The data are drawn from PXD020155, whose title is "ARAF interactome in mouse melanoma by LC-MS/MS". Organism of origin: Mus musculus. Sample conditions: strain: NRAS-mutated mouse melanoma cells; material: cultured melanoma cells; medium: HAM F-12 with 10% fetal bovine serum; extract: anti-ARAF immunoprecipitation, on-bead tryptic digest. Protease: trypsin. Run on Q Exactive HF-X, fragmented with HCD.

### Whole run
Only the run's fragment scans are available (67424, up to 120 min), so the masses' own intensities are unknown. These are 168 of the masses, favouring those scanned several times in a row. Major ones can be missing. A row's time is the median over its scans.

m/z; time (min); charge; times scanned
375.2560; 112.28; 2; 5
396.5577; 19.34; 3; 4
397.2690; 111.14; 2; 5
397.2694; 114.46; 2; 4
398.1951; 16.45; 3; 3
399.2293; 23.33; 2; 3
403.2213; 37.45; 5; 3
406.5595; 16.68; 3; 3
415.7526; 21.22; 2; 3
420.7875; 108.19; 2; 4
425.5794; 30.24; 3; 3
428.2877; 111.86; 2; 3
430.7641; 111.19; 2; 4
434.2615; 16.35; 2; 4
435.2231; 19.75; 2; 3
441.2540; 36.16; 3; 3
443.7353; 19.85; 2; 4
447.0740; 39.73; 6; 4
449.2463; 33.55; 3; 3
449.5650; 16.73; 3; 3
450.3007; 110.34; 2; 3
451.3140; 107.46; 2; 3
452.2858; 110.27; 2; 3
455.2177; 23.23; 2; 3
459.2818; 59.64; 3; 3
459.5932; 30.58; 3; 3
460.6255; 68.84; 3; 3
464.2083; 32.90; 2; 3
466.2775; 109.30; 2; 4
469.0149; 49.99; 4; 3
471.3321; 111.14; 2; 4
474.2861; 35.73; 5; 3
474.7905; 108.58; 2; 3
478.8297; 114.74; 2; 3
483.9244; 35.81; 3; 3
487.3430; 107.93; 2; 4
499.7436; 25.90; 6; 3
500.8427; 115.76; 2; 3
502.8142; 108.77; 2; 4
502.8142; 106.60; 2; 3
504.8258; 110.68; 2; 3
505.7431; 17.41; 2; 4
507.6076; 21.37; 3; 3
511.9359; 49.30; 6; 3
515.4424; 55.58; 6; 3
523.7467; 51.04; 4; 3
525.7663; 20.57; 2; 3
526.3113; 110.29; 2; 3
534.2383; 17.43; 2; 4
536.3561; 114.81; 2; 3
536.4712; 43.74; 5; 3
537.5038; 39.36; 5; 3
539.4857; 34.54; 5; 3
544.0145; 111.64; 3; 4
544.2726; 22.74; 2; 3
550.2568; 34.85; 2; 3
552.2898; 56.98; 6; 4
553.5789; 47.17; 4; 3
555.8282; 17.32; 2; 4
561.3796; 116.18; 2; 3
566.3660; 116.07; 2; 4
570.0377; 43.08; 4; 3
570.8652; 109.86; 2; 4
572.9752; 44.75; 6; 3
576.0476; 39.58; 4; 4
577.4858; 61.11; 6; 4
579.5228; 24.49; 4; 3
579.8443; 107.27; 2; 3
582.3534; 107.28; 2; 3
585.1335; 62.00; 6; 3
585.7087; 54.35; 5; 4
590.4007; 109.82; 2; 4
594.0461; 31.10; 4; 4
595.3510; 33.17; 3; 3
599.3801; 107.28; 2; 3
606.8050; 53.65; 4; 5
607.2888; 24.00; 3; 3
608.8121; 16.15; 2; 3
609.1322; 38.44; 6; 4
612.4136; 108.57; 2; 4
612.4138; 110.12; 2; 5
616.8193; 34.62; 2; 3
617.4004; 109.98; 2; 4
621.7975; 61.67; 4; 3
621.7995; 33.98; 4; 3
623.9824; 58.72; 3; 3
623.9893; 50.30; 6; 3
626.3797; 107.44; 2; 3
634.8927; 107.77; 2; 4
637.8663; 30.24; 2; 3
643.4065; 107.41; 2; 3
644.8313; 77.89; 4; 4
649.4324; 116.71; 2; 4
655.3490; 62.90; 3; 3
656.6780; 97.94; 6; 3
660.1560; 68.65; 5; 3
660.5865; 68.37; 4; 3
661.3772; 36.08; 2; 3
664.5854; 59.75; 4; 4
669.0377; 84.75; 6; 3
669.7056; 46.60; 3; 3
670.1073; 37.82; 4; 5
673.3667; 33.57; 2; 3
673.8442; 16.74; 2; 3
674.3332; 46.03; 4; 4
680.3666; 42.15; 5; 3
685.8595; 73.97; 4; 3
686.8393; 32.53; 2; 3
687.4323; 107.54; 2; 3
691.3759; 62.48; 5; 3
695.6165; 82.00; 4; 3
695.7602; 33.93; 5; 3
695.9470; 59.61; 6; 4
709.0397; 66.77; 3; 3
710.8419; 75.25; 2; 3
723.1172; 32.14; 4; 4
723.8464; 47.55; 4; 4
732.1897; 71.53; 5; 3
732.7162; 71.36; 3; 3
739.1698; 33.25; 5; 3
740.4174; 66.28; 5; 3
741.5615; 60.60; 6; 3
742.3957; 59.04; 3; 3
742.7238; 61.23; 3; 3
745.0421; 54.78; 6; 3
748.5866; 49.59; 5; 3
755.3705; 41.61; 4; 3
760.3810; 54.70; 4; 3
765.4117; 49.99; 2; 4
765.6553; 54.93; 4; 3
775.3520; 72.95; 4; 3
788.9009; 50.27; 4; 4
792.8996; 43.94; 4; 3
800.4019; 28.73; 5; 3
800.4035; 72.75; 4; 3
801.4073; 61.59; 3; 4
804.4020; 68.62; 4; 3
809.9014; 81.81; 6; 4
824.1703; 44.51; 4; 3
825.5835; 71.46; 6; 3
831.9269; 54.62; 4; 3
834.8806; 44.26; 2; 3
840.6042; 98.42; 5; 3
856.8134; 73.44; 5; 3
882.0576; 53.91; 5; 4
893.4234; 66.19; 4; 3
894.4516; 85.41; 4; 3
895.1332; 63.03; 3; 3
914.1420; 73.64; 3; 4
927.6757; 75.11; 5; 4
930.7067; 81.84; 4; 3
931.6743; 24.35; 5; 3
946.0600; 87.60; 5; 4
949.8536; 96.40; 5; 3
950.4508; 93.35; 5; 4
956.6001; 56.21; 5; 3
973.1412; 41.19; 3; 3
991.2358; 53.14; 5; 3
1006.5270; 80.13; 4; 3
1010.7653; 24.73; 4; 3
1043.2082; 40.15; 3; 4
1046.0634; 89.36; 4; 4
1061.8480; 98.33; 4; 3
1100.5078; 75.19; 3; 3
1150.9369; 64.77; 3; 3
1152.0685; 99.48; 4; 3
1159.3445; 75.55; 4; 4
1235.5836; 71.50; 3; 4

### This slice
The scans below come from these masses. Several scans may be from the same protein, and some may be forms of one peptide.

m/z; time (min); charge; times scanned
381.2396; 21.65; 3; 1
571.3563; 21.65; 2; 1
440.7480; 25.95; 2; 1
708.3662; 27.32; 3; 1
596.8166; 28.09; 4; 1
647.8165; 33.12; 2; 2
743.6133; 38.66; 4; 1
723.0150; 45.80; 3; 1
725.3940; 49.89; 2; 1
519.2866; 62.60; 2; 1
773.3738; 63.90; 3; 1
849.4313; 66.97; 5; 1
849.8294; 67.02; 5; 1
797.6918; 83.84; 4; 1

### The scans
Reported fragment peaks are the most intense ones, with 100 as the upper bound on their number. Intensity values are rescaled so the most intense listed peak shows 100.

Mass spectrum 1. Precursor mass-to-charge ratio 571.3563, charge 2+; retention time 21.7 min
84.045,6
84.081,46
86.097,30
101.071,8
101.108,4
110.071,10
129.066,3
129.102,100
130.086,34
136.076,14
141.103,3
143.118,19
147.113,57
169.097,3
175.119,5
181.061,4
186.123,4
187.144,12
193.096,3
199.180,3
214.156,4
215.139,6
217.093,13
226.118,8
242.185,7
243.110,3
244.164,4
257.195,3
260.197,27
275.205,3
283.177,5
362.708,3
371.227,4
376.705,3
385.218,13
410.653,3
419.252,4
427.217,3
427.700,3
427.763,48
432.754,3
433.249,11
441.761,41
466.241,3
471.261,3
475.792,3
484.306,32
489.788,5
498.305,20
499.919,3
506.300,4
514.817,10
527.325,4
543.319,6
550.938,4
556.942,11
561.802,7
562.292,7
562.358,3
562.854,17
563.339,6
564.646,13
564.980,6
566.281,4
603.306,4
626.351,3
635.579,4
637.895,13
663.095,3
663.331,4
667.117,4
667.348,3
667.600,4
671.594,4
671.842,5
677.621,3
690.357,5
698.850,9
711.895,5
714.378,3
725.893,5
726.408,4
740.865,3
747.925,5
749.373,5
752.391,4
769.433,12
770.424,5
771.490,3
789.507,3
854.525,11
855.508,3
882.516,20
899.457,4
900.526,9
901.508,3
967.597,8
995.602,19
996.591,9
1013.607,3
Suggested sequence: LKERQNLLK
Estimated confidence: 99%
Peak assignments:
- 147.113: y1
- 260.197: y2
- 244.164: y4^2
- 771.490: y6
- 900.526: y7
- 514.817: y8^2
- 242.185: b2
- 371.227: b3
- 527.325: b4
- 769.433: b6
- 385.218: b6^2
- 882.516: b7
- 441.761: b7^2
- 995.602: b8
- 498.305: b8^2
- 129.102: y1-18
- 130.086: y1-17
- 506.300: y8-17^2
- 376.705: b6-17^2
- 432.754: b7-18^2
- 433.249: b7-17^2
- 489.788: b8-17^2
- 854.525: a7
- 562.358: parent-18^2
- 84.045: E-18 immonium
- 84.081: K-17 immonium
- 86.097: L/I immonium
- 101.071: Q immonium
- 101.108: K immonium

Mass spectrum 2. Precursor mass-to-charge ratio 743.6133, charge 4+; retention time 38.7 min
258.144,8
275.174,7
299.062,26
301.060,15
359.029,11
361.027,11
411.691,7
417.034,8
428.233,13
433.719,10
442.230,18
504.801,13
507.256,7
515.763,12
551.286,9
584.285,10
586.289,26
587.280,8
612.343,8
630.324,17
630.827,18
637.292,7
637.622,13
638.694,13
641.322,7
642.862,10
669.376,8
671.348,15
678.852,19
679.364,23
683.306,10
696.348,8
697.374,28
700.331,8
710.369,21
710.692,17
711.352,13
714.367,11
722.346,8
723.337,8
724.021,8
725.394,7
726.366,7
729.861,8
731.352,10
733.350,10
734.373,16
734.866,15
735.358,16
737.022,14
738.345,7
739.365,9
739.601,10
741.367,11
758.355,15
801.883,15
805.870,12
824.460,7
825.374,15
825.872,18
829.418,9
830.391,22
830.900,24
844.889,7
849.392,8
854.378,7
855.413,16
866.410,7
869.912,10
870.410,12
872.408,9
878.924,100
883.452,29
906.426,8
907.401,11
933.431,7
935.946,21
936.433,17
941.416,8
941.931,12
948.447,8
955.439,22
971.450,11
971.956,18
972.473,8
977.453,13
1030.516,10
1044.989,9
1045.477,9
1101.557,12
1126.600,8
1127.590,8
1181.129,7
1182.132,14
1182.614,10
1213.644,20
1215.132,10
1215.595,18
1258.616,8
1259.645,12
Suggested sequence: QGRQNLWFANPGGSNSMPSRTHSSVQK
Estimated confidence: 99%
Peak assignments:
- 275.174: y2
- 1126.600: y10
- 729.861: y13^2
- 801.883: y15^2
- 830.391: y16^2
- 878.924: y17^2
- 586.289: y17^3
- 935.946: y18^2
- 971.450: y19^2
- 1044.989: y20^2
- 948.447: y26^3
- 584.285: b5
- 697.374: b6
- 883.452: b7
- 442.230: b7^2
- 1030.516: b8
- 515.763: b8^2
- 1101.557: b9
- 551.286: b9^2
- 1215.595: b10
- 971.956: b18^2
- 258.144: y2-17
- 869.912: y17-18^2
- 870.410: y17-17^2
- 679.364: b6-18
- 866.410: b7-17
- 433.719: b7-17^2
- 507.256: b8-17^2
- 805.870: b15-17^2
- 849.392: b16-17^2
- 669.376: a6
- 739.365: parent-17^4
- 830.900: y16^2 iso1

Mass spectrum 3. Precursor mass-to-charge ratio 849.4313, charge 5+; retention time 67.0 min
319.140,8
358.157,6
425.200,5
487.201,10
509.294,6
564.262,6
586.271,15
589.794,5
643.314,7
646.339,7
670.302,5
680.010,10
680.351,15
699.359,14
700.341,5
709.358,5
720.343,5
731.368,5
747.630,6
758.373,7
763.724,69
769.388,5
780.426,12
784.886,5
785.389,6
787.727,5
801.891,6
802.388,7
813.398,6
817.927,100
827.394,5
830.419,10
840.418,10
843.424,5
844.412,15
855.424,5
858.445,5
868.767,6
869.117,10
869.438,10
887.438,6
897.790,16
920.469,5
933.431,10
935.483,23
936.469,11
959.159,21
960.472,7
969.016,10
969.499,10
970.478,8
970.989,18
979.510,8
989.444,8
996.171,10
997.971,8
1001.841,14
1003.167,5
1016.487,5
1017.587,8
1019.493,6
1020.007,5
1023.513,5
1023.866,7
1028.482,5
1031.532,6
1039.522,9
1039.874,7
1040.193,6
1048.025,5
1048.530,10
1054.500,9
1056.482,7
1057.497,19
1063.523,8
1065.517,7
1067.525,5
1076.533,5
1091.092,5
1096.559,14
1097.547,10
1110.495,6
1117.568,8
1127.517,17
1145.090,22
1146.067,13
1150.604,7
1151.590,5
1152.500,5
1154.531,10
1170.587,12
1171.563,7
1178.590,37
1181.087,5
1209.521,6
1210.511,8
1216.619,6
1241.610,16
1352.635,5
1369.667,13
Suggested sequence: VEEEVINDQALQALSDSLGTRQPDPPSHVSQAEQVKEAK
Estimated confidence: 90%
Peak assignments:
- 1117.568: y10
- 769.388: y14^2
- 817.927: y15^2
- 1145.090: y21^2
- 763.724: y21^3
- 830.419: y23^3
- 868.767: y24^3
- 897.790: y25^3
- 935.483: y26^3
- 959.159: y27^3
- 1001.841: y28^3
- 1039.522: y29^3
- 358.157: b3
- 487.201: b4
- 586.271: b5
- 699.359: b6
- 813.398: b7
- 1056.482: b9
- 1127.517: b10
- 1110.495: b10-17
- 1028.482: a9

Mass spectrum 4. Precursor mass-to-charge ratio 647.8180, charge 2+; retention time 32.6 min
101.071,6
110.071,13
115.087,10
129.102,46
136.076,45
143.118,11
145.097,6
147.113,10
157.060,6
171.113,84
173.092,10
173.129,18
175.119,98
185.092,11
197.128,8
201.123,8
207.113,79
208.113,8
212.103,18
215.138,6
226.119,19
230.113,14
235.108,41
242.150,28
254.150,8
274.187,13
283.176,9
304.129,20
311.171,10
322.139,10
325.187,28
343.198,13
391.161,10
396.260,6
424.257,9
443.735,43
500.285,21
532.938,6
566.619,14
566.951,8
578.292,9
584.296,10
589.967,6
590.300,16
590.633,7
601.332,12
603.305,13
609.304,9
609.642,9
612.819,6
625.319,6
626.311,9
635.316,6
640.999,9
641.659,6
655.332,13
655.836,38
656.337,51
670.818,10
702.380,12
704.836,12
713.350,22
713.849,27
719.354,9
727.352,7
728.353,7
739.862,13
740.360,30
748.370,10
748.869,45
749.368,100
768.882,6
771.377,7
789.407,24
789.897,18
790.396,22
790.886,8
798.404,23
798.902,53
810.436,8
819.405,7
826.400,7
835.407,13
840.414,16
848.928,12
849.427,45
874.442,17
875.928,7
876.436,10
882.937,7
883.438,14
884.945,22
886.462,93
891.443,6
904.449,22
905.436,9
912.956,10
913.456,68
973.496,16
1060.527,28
Suggested sequence: AYSSPSTTPEVR
Estimated confidence: 99%
Peak assignments:
- 175.119: y1
- 274.187: y2
- 500.285: y4
- 601.332: y5
- 702.380: y6
- 789.407: y7
- 886.462: y8
- 443.735: y8^2
- 973.496: y9
- 1060.527: y10
- 235.108: b2
- 322.139: b3
- 304.129: b3-18
- 391.161: b4-18
- 207.113: a2
- 136.076: Y immonium

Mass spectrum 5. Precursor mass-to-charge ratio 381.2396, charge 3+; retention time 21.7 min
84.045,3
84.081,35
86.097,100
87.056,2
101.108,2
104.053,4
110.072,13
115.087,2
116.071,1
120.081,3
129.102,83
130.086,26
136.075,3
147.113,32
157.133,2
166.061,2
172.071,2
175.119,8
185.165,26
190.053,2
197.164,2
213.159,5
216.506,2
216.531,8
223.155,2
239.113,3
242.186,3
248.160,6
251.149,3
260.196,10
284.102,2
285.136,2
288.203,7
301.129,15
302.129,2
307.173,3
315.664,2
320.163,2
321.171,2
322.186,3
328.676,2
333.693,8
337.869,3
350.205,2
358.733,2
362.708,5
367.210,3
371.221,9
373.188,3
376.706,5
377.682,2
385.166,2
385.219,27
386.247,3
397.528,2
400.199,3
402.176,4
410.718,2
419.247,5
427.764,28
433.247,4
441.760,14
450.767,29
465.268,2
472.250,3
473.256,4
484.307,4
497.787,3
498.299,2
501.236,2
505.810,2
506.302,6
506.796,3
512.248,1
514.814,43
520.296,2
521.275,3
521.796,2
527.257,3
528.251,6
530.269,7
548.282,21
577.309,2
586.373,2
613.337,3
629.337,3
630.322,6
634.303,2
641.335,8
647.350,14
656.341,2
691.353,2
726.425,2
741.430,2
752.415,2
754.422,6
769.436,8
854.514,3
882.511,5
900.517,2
Same neutral mass as scan 1, at another charge and at about the same time. The peaks in common include scan 1's b6^2, b7, b7^2, b8^2, y1, y2, y7 and y8^2.
Suggested sequence: LKERQNLLK
Estimated confidence: 99%
Peak assignments:
- 147.113: y1
- 260.196: y2
- 386.247: y6^2
- 900.517: y7
- 450.767: y7^2
- 514.814: y8^2
- 242.186: b2
- 769.436: b6
- 385.219: b6^2
- 882.511: b7
- 441.760: b7^2
- 498.299: b8^2
- 129.102: y1-18
- 130.086: y1-17
- 505.810: y8-18^2
- 506.302: y8-17^2
- 376.706: b6-17^2
- 433.247: b7-17^2
- 528.251: ERQN internal
- 84.045: E-18 immonium
- 84.081: K-17 immonium
- 86.097: L/I immonium
- 87.056: N immonium
- 101.108: K immonium

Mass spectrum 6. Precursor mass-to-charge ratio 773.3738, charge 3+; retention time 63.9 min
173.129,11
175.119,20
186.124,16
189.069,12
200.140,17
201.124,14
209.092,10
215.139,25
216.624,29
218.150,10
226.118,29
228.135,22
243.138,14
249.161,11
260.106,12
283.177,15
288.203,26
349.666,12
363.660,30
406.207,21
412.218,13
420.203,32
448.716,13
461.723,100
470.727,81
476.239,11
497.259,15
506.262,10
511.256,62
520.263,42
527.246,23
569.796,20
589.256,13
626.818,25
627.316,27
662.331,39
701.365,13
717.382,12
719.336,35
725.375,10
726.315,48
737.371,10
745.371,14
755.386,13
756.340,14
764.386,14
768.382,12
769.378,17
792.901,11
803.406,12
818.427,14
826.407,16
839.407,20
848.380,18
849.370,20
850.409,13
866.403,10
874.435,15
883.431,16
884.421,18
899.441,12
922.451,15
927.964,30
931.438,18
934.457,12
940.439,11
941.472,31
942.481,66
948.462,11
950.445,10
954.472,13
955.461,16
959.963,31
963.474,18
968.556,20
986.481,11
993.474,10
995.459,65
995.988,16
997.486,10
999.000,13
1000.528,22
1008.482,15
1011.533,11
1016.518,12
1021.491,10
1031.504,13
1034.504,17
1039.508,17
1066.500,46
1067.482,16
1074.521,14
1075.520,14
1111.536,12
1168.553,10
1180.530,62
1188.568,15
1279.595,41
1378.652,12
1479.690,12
Suggested sequence: ETRSDHLTVVNAFEGWEEAK
Estimated confidence: 99%
Peak assignments:
- 218.150: y2
- 476.239: y4
- 719.336: y6
- 848.380: y7
- 995.459: y8
- 1066.500: y9
- 1180.530: y10
- 1279.595: y11
- 1378.652: y12
- 1479.690: y13
- 589.256: b5
- 726.315: b6
- 363.660: b6^2
- 839.407: b7
- 420.203: b7^2
- 940.439: b8
- 470.727: b8^2
- 1039.508: b9
- 520.263: b9^2
- 569.796: b10^2
- 626.818: b11^2
- 662.331: b12^2
- 986.481: b17^2
- 200.140: y2-18
- 201.124: y2-17
- 922.451: b8-18
- 461.723: b8-18^2
- 1021.491: b9-18
- 511.256: b9-18^2
- 215.139: LT internal
- 627.316: b11^2 iso1

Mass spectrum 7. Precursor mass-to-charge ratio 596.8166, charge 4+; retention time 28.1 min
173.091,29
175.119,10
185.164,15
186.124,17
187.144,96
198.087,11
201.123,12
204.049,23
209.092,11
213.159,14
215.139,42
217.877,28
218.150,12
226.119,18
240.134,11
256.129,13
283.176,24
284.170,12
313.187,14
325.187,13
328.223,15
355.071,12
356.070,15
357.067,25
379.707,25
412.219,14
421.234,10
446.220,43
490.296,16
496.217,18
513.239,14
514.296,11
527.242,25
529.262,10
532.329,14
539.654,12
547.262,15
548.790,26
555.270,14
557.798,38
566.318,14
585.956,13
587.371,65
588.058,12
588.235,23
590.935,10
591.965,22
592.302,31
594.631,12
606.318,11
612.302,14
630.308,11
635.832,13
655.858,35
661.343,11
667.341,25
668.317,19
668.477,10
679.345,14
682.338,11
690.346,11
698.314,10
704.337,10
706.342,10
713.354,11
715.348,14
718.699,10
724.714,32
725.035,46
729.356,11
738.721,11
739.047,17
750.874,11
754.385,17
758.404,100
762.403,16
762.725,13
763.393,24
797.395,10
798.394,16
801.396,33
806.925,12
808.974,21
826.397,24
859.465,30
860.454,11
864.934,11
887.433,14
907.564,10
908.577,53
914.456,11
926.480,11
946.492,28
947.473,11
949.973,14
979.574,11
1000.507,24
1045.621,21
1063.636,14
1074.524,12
Suggested sequence: KEQKPFTPASPVQSTPSKPSDK
Estimated confidence: 99%
Peak assignments:
- 446.220: y4
- 661.343: y6
- 758.404: y7
- 946.492: y9
- 1074.524: y10
- 635.832: y12^2
- 679.345: y13^2
- 887.433: y17^2
- 591.965: y17^3
- 514.296: b4
- 379.707: b6^2
- 859.465: b7
- 557.798: b10^2
- 606.318: b11^2
- 655.858: b12^2
- 763.393: b14^2
- 529.262: y10-17^2
- 706.342: y14-17^2
- 240.134: b2-18
- 421.234: b7-18^2
- 548.790: b10-18^2
- 754.385: b14-18^2
- 592.302: parent-18^4
- 256.129: PAS internal

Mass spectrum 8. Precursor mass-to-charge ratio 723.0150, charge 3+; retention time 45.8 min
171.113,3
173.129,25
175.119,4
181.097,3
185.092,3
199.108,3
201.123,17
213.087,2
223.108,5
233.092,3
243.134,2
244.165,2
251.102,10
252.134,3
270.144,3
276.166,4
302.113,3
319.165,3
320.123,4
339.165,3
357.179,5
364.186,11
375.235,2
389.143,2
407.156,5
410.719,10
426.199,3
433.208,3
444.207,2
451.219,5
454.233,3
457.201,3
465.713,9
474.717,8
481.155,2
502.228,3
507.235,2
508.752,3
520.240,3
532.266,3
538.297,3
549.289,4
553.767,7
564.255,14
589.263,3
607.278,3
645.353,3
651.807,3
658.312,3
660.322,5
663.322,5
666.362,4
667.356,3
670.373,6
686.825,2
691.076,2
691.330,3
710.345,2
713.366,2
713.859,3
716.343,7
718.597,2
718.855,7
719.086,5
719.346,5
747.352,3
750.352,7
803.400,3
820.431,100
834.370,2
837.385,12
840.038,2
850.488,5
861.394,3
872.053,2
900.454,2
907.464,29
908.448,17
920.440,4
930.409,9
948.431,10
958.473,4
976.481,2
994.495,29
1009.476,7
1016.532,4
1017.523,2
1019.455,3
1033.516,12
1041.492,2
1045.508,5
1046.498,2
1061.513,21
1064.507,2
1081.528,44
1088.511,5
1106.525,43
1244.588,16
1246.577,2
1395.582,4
Suggested sequence: NRGFGQSNSLPTASSVGSGMGR
Estimated confidence: 99%
Peak assignments:
- 175.119: y1
- 507.235: y5
- 564.255: y6
- 663.322: y7
- 750.352: y8
- 837.385: y9
- 1009.476: y11
- 1106.525: y12
- 553.767: y12^2
- 920.440: y19^2
- 532.266: b5
- 660.322: b6
- 747.352: b7
- 861.394: b8
- 948.431: b9
- 474.717: b9^2
- 1061.513: b10
- 1088.511: y12-18
- 930.409: b9-18
- 465.713: b9-18^2
- 1033.516: a10
- 252.134: PTA-18 internal
- 270.144: PTA internal
- 357.179: PTAS internal
- 444.207: PTASS internal
Further peaks fit a co-eluting peptide: SLYSSSPGGAYVTR (2+, m/z 722.86): b2 201.123, y2 276.166, b3 364.186, y3 375.235, b4 451.219, y4 538.297, y8 820.431, y9 907.464, y10 994.495, y11 1081.528, y12 1244.588

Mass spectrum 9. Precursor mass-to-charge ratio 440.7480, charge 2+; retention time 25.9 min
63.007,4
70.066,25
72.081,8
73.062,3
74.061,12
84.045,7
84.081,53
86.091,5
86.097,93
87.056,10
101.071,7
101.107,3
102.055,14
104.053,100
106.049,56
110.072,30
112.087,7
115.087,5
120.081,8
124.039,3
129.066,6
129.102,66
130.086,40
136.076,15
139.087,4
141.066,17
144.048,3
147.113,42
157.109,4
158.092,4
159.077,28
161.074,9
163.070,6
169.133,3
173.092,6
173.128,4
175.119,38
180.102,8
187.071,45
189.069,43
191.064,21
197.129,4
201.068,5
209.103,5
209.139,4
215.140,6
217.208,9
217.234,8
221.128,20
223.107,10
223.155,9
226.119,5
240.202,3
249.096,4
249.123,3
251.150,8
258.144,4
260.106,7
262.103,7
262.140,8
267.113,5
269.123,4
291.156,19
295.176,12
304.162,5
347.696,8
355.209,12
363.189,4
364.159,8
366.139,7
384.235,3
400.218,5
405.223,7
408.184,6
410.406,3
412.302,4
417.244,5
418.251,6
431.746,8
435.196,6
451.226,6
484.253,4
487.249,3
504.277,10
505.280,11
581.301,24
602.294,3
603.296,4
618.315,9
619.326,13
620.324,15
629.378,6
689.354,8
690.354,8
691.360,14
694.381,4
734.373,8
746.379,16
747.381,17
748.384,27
Suggested sequence: TFRITDK
Estimated confidence: 90%
Peak assignments:
- 147.113: y1
- 262.140: y2
- 363.189: y3
- 249.123: b2
- 405.223: b3
- 734.373: b6
- 129.102: y1-18
- 130.086: y1-17
- 74.061: a1
- 221.128: a2
- 431.746: parent-18^2
- 84.081: K-17 immonium
- 86.097: L/I immonium
- 101.107: K immonium
- 112.087: R-17 immonium
- 120.081: F immonium
Further peaks fit a co-eluting peptide: MGANSLER (2+, m/z 439.21): y1 175.119, b2 189.069, b3 260.106, y2 304.162, y3 417.244, y4 504.277, y6 689.354, y7 746.379

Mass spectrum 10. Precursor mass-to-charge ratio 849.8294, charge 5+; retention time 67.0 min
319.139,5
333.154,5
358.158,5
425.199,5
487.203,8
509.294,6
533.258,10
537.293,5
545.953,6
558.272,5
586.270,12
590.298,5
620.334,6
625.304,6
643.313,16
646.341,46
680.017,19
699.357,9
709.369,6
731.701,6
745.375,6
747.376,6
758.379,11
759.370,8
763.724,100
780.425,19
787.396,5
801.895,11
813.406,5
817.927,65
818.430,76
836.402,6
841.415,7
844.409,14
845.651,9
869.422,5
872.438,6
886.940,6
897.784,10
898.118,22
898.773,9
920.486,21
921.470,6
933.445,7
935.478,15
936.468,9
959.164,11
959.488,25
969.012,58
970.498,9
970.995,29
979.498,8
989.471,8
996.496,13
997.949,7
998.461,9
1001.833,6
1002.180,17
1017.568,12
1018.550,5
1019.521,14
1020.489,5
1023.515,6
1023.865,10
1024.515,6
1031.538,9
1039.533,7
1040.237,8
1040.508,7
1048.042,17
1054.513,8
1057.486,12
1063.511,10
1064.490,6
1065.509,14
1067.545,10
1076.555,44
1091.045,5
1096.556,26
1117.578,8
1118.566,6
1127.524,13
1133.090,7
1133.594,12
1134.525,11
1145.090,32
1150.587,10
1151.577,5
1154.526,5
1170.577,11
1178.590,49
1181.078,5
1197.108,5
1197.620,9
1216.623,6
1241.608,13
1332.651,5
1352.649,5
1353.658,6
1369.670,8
Suggested sequence: VEEEVINDQALQALSDSLGTRQPDPPSHVSQAEQVKEAK selected as M+2
Estimated confidence: 90%
Peak assignments:
- 1117.578: y10
- 817.927: y15^2
- 1145.090: y21^2
- 763.724: y21^3
- 897.784: y25^3
- 935.478: y26^3
- 959.164: y27^3
- 1001.833: y28^3
- 1039.533: y29^3
- 358.158: b3
- 487.203: b4
- 586.270: b5
- 699.357: b6
- 813.406: b7
- 1127.524: b10
- 1353.658: b25^2
- 979.498: y18-17^2
- 818.430: y15^2 iso1
- 898.118: y25^3 iso1

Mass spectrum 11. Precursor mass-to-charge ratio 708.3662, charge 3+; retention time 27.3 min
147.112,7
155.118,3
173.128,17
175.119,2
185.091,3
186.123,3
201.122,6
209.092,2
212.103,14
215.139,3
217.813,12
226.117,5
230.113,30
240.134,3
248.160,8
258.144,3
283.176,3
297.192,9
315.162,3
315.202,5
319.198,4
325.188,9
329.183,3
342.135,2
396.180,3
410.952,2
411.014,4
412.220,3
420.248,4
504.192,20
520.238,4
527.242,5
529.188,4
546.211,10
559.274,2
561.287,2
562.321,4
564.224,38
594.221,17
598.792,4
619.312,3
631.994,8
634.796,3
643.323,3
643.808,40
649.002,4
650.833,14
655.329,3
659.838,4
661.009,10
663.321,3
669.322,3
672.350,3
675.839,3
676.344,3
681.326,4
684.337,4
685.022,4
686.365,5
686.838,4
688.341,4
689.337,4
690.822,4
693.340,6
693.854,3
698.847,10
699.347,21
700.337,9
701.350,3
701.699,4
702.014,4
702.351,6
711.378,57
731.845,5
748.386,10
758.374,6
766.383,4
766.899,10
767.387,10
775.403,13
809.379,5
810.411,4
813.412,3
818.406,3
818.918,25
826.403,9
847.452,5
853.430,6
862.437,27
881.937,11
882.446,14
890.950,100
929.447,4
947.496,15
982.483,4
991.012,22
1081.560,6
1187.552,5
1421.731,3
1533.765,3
Suggested sequence: AASLGSSQPSRPHVGEAATATK
Estimated confidence: 99%
Peak assignments:
- 147.112: y1
- 248.160: y2
- 319.198: y3
- 420.248: y4
- 562.321: y6
- 748.386: y8
- 847.452: y9
- 1081.560: y11
- 1421.731: y14
- 711.378: y14^2
- 775.403: y15^2
- 818.918: y16^2
- 862.437: y17^2
- 890.950: y18^2
- 947.496: y19^2
- 631.994: y19^3
- 991.012: y20^2
- 661.009: y20^3
- 230.113: b3
- 702.351: b8
- 766.899: y15-17^2
- 810.411: y16-17^2
- 853.430: y17-18^2
- 881.937: y18-18^2
- 882.446: y18-17^2
- 982.483: y20-17^2
- 212.103: b3-18
- 325.188: b4-18
- 684.337: b8-18
- 561.287: b12-18^2
- 929.447: b20-18^2
- 173.128: SL-28 internal
- 185.091: PS internal
- 201.122: SL internal
- 226.117: QP internal
- 240.134: SLG-18 internal
- 258.144: SLG internal
- 329.183: ASLG internal

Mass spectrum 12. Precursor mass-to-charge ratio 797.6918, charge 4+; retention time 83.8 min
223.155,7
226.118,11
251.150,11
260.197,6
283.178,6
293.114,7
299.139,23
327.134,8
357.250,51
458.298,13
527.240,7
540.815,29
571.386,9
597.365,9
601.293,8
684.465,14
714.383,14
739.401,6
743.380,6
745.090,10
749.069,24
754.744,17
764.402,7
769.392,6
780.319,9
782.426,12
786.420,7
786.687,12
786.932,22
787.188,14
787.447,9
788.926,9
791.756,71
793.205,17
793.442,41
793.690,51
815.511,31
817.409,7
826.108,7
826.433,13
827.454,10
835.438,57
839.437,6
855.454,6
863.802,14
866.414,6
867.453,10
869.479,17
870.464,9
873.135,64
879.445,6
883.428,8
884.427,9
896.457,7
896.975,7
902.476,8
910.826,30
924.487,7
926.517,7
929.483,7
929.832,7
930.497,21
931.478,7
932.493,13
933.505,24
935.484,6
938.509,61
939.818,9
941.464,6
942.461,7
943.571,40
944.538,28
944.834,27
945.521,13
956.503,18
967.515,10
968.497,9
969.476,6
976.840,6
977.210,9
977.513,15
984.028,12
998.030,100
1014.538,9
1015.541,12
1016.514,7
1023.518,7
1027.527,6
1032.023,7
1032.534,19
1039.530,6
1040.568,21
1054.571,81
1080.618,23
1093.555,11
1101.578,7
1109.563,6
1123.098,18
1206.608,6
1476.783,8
Suggested sequence: SLERDIIEGGSLRTPLQELHQMILTPIK
Estimated confidence: 99%
Peak assignments:
- 260.197: y2
- 357.250: y3
- 458.298: y4
- 571.386: y5
- 684.465: y6
- 815.511: y7
- 943.571: y8
- 1080.618: y9
- 540.815: y9^2
- 597.365: y10^2
- 601.293: b5
- 714.383: b6
- 827.454: b7
- 956.503: b8
- 764.402: b14^2
- 869.479: b16^2
- 933.505: b17^2
- 998.030: b18^2
- 1054.571: b19^2
- 1123.098: b20^2
- 749.069: b20^3
- 791.756: b21^3
- 835.438: b22^3
- 873.135: b23^3
- 910.826: b24^3
- 793.442: parent-17^4
- 223.155: LH-28 internal
- 251.150: LH internal
- 793.690: parent-17^4 iso1

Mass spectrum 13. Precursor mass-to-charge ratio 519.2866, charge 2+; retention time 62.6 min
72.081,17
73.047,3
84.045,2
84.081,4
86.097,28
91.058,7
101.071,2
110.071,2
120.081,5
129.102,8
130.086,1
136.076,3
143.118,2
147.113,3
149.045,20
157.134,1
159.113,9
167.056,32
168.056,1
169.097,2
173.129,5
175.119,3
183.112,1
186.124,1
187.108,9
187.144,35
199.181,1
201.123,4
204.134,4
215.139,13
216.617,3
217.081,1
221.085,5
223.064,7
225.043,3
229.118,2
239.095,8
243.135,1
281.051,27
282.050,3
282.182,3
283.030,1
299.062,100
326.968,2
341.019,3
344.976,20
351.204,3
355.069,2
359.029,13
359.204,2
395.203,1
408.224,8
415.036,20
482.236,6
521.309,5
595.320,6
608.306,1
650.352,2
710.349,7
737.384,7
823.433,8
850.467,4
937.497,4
Suggested sequence: TLLDISGYR
Estimated confidence: 95%
Peak assignments:
- 175.119: y1
- 395.203: y3
- 482.236: y4
- 595.320: y5
- 710.349: y6
- 823.433: y7
- 215.139: b2
- 187.144: a2
- 86.097: L/I immonium
- 136.076: Y immonium
Further peaks fit a co-eluting peptide: VSLSEIGFGK (2+, m/z 518.79): y1 147.113, b2 187.108, y2 204.134, y3 351.204, y4 408.224, y5 521.309, y6 650.352, y7 737.384, y8 850.467, y9 937.497

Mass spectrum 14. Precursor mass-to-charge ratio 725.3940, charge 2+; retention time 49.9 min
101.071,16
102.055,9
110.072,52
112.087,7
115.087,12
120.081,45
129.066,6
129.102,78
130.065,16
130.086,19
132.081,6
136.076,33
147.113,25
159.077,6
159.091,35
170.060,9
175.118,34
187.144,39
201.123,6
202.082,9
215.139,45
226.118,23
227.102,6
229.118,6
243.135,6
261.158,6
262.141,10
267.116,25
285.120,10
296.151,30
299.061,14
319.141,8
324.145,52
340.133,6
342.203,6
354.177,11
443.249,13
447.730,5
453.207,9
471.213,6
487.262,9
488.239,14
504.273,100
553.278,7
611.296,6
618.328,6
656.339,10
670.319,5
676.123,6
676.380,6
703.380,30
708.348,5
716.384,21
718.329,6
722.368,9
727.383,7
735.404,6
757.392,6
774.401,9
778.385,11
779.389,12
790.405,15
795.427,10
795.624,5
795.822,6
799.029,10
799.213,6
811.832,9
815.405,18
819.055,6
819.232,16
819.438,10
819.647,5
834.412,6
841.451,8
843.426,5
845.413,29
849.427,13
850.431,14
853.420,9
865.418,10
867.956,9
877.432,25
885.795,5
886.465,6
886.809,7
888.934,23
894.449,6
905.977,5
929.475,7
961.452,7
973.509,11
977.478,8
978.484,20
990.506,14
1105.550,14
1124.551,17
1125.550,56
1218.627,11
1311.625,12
Relative to scan 13, this peptide measures about 412.21 Da heavier. Shared peaks include that scan's b2 and y1. Shifted by that mass: that scan's y4 to 894.449 (y7 here).
Suggested sequence: TLLDISGYRQQR
Estimated confidence: 90%
Peak assignments:
- 175.118: y1
- 894.449: y7
- 447.730: y7^2
- 504.273: y8^2
- 618.328: y10^2
- 215.139: b2
- 443.249: b4
- 877.432: y7-17
- 990.506: y8-17
- 1218.627: y10-17
- 187.144: a2
- 716.384: parent-18^2
- 342.203: LLD internal
- 101.071: Q immonium
- 112.087: R-17 immonium
- 136.076: Y immonium
Further peaks fit a co-eluting peptide: HWFQAGFSPSGAR (2+, m/z 724.35): b2 324.145, b3 471.213, y5 487.262, y8 778.385, y10 977.478, y11 1124.551

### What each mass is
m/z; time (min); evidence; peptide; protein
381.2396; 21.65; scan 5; LKERQNLLK; Samd4a
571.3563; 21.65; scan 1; LKERQNLLK; Samd4a
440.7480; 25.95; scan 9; TFRITDK; Dhx36
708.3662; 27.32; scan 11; AASLGSSQPSRPHVGEAATATK; Cast
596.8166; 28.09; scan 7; KEQKPFTPASPVQSTPSKPSDK; Cast
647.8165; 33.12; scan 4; AYSSPSTTPEVR; Samd4a
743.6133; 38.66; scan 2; QGRQNLWFANPGGSNSMPSRTHSSVQK; Samd4a
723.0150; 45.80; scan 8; NRGFGQSNSLPTASSVGSGMGR; Samd4a
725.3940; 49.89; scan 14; TLLDISGYRQQR; Samd4a
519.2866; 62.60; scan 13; TLLDISGYR; Samd4a
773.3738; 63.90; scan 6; ETRSDHLTVVNAFEGWEEAK; Dhx36
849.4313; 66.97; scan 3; VEEEVINDQALQALSDSLGTRQPDPPSHVSQAEQVKEAK; Cast
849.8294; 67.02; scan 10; VEEEVINDQALQALSDSLGTRQPDPPSHVSQAEQVKEAK selected as M+2; Cast
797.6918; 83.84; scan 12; SLERDIIEGGSLRTPLQELHQMILTPIK; Samd4a

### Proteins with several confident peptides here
- Scans 1, 2, 4, 5, 8, 12, 13 and 14: 7 peptides of Protein Smaug homolog 1 (Samd4a, Q8CBY1). These scans cover residues 380-428, 553-586 and 629-655 of its 711 residues.
- Scans 3, 7, 10 and 11: 3 peptides of Calpastatin (Cast, P51125). These scans cover residues 49-70, 210-231 and 361-399 of its 788 residues.
- Scans 6 and 9: 2 peptides of ATP-dependent DNA/RNA helicase DHX36 (Dhx36, Q8VHK9). These scans cover residues 147-153 and 744-763 of its 1001 residues.